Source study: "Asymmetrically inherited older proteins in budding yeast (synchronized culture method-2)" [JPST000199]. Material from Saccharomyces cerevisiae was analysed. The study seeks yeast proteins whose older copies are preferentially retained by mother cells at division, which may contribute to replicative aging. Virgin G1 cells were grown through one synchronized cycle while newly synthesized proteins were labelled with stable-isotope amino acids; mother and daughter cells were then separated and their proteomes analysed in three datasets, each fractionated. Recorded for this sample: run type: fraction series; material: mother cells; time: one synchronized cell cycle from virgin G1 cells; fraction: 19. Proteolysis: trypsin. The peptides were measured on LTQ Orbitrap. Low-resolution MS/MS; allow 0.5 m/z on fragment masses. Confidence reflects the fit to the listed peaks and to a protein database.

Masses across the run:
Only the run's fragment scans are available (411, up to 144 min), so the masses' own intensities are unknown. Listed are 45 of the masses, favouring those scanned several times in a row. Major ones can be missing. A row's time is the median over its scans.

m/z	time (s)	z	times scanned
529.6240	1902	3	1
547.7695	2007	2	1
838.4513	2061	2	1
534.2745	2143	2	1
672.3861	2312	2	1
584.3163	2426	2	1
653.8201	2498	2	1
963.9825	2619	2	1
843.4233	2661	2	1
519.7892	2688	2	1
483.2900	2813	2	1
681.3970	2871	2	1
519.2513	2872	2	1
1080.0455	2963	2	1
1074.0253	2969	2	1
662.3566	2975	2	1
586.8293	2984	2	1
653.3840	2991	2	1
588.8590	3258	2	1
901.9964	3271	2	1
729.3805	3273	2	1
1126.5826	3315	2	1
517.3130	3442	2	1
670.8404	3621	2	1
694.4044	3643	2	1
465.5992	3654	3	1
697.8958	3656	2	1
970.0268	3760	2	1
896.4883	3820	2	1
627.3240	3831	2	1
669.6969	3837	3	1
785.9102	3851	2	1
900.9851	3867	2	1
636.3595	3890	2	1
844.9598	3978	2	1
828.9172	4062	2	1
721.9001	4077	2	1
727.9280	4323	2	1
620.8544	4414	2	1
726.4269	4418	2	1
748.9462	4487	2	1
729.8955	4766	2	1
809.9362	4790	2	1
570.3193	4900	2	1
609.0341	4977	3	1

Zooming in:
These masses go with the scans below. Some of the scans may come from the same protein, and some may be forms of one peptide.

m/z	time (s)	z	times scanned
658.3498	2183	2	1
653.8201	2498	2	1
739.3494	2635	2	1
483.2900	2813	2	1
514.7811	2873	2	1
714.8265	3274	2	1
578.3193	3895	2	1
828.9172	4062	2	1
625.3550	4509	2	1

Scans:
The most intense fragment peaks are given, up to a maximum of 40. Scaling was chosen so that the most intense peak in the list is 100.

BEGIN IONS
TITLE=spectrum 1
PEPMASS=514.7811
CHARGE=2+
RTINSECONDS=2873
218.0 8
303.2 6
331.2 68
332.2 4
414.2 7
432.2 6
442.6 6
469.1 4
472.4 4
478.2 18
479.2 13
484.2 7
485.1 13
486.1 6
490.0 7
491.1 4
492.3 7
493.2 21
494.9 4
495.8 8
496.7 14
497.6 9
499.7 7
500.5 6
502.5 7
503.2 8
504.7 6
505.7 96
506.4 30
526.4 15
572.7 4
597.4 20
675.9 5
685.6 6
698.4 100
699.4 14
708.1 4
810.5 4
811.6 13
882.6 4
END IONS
Putative IDs:
  C[+57.0215]GITAPYLK[+6.0201] [secure]
Fragment ions: 526.4: y4, 597.4: y5, 698.4: y6, 811.6: y7, 218.0: b2, 331.2: b3, 432.2: b4, 503.2: b5, 414.2: b4-H2O, 303.2: a3, 505.7: p-H2O++, 699.4: y6 M+1

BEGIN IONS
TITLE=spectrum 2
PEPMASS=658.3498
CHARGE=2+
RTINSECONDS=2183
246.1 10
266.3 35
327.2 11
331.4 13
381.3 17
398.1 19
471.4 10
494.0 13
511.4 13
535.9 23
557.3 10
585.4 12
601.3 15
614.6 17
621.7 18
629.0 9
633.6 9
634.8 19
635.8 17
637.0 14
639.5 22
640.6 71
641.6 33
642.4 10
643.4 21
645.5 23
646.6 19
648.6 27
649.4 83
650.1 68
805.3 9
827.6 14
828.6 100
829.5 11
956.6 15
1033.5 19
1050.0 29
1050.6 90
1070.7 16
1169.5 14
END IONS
Putative IDs:
  NMNK[+6.0201]PC[+57.0215]ALDLK[+6.0201] [secure]
Fragment ions: 266.3: y2, 381.3: y3, 956.6: y8, 1070.7: y9, 535.9: y9++, 246.1: b2, 1050.6: b9, 1033.5: b9-NH3, 649.4: p-H2O++

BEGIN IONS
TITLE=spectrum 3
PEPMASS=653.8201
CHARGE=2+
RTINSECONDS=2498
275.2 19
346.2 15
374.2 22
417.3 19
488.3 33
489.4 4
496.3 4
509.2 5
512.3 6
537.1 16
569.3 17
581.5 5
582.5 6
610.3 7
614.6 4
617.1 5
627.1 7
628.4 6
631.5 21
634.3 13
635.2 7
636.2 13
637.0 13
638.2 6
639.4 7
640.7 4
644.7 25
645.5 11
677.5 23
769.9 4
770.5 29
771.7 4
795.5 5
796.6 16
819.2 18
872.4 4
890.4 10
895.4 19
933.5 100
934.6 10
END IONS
Putative IDs:
  C[+57.0215]GGVYLYANQR[+6.0201] [uncertain]
Fragment ions: 770.5: y6, 933.5: y7, 275.2: b3, 374.2: b4, 537.1: b5, 639.4: y5-H2O, 795.5: b7-H2O, 346.2: a4, 509.2: a5, 644.7: p-H2O++, 771.7: y6 M+1, 934.6: y7 M+1

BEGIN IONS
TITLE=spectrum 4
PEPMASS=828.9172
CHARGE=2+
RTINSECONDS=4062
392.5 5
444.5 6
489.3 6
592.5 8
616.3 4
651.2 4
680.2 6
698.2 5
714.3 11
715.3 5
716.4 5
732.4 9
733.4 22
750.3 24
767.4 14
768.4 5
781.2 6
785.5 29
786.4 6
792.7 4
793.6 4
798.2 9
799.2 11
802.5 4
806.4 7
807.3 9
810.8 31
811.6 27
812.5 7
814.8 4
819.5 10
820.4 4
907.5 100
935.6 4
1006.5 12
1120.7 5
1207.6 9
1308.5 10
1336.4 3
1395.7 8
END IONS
Putative IDs:
  NFSTSNVPFASIASSK [secure]
Fragment ions: 592.5: y6, 907.5: y9, 1006.5: y10, 1120.7: y11, 1207.6: y12, 1395.7: y14, 651.2: b6, 750.3: b7, 732.4: b7-H2O, 733.4: b7-NH3, 1308.5: y13 or a13

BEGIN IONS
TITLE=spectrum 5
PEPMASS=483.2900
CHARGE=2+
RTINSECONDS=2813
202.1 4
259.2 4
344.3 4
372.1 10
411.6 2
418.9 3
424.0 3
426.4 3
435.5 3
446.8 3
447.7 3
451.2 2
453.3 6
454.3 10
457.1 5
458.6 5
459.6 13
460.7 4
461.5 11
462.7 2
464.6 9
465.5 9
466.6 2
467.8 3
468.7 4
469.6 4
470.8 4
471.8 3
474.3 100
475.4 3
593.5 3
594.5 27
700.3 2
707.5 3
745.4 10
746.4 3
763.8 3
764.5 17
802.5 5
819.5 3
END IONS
Putative IDs:
  NSGISQILK[+6.0201] [secure]
Fragment ions: 594.5: y5, 707.5: y6, 764.5: y7, 426.4: y8++, 202.1: b2, 259.2: b3, 372.1: b4, 474.3: p-H2O++

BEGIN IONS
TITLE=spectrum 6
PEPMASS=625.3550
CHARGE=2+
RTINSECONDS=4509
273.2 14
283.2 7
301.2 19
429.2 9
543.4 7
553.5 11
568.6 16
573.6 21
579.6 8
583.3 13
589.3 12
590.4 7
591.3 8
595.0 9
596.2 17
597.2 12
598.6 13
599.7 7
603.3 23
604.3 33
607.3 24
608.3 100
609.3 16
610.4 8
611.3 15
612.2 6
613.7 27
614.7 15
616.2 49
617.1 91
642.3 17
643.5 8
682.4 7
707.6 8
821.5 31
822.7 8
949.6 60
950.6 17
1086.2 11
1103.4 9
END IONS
Putative IDs: unidentified

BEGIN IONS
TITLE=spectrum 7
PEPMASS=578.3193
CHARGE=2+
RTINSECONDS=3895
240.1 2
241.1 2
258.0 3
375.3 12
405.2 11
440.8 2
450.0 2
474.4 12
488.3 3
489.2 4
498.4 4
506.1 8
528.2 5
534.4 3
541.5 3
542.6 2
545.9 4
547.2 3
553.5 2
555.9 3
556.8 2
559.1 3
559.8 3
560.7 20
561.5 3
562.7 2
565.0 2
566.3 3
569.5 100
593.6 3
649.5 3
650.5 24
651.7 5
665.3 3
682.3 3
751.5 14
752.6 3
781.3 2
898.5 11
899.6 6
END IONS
Putative IDs: no peptide assigned

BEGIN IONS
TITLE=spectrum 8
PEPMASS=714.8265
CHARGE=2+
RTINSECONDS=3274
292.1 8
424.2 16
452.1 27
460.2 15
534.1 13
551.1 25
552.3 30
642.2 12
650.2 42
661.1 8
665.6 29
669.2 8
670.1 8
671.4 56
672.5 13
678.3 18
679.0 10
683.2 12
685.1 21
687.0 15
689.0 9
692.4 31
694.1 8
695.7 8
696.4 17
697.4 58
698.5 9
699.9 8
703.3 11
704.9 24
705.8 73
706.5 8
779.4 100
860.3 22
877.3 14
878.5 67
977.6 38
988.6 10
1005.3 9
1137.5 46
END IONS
Putative IDs:
  C[+57.0215]MC[+57.0215]VVNLQNYK [secure]
Fragment ions: 424.2: y3, 552.3: y4, 779.4: y6, 878.5: y7, 977.6: y8, 1137.5: y9, 452.1: b3, 551.1: b4, 650.2: b5, 877.3: b7, 1005.3: b8, 860.3: b7-NH3, 292.1: b2 or y2-H2O, 534.1: y4-H2O or b4-NH3, 705.8: p-H2O++

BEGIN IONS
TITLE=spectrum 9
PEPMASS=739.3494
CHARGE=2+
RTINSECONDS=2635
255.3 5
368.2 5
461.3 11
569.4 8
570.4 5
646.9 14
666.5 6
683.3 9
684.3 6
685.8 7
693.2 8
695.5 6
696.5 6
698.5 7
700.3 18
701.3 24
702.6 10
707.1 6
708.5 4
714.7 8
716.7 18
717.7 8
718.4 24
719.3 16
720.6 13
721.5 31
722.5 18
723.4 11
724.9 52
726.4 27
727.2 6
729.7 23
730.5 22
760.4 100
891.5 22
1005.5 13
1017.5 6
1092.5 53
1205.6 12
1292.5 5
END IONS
Putative IDs:
  NASISNMPAMNTAR [secure]
Fragment ions: 461.3: y4, 760.4: y7, 891.5: y8, 1005.5: y9, 1092.5: y10, 1205.6: y11, 646.9: y12++, 718.4: b7, 1017.5: b10, 255.3: b3-H2O, 368.2: b4-H2O, 569.4: b6-H2O, 700.3: b7-H2O, 701.3: b7-NH3

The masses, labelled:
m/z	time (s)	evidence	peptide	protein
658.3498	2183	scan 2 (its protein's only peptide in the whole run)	NMNK[+6.0201]PC[+57.0215]ALDLK[+6.0201]	KCS1 (rests on one peptide)
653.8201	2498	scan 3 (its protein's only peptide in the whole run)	C[+57.0215]GGVYLYANQR[+6.0201] (only a guess)	QNS1, if the peptide is right (rests on one peptide)
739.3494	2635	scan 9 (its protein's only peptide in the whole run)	NASISNMPAMNTAR	MPT5 (rests on one peptide)
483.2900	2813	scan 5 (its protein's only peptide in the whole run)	NSGISQILK[+6.0201]	RSC3 (rests on one peptide)
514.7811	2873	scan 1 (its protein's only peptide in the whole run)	C[+57.0215]GITAPYLK[+6.0201]	APD1 (rests on one peptide)
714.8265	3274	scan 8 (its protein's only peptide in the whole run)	C[+57.0215]MC[+57.0215]VVNLQNYK	MHR1 (rests on one peptide)
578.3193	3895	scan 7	unknown	-
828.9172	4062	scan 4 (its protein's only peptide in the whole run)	NFSTSNVPFASIASSK	EPL1 (rests on one peptide)
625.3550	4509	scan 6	unknown	-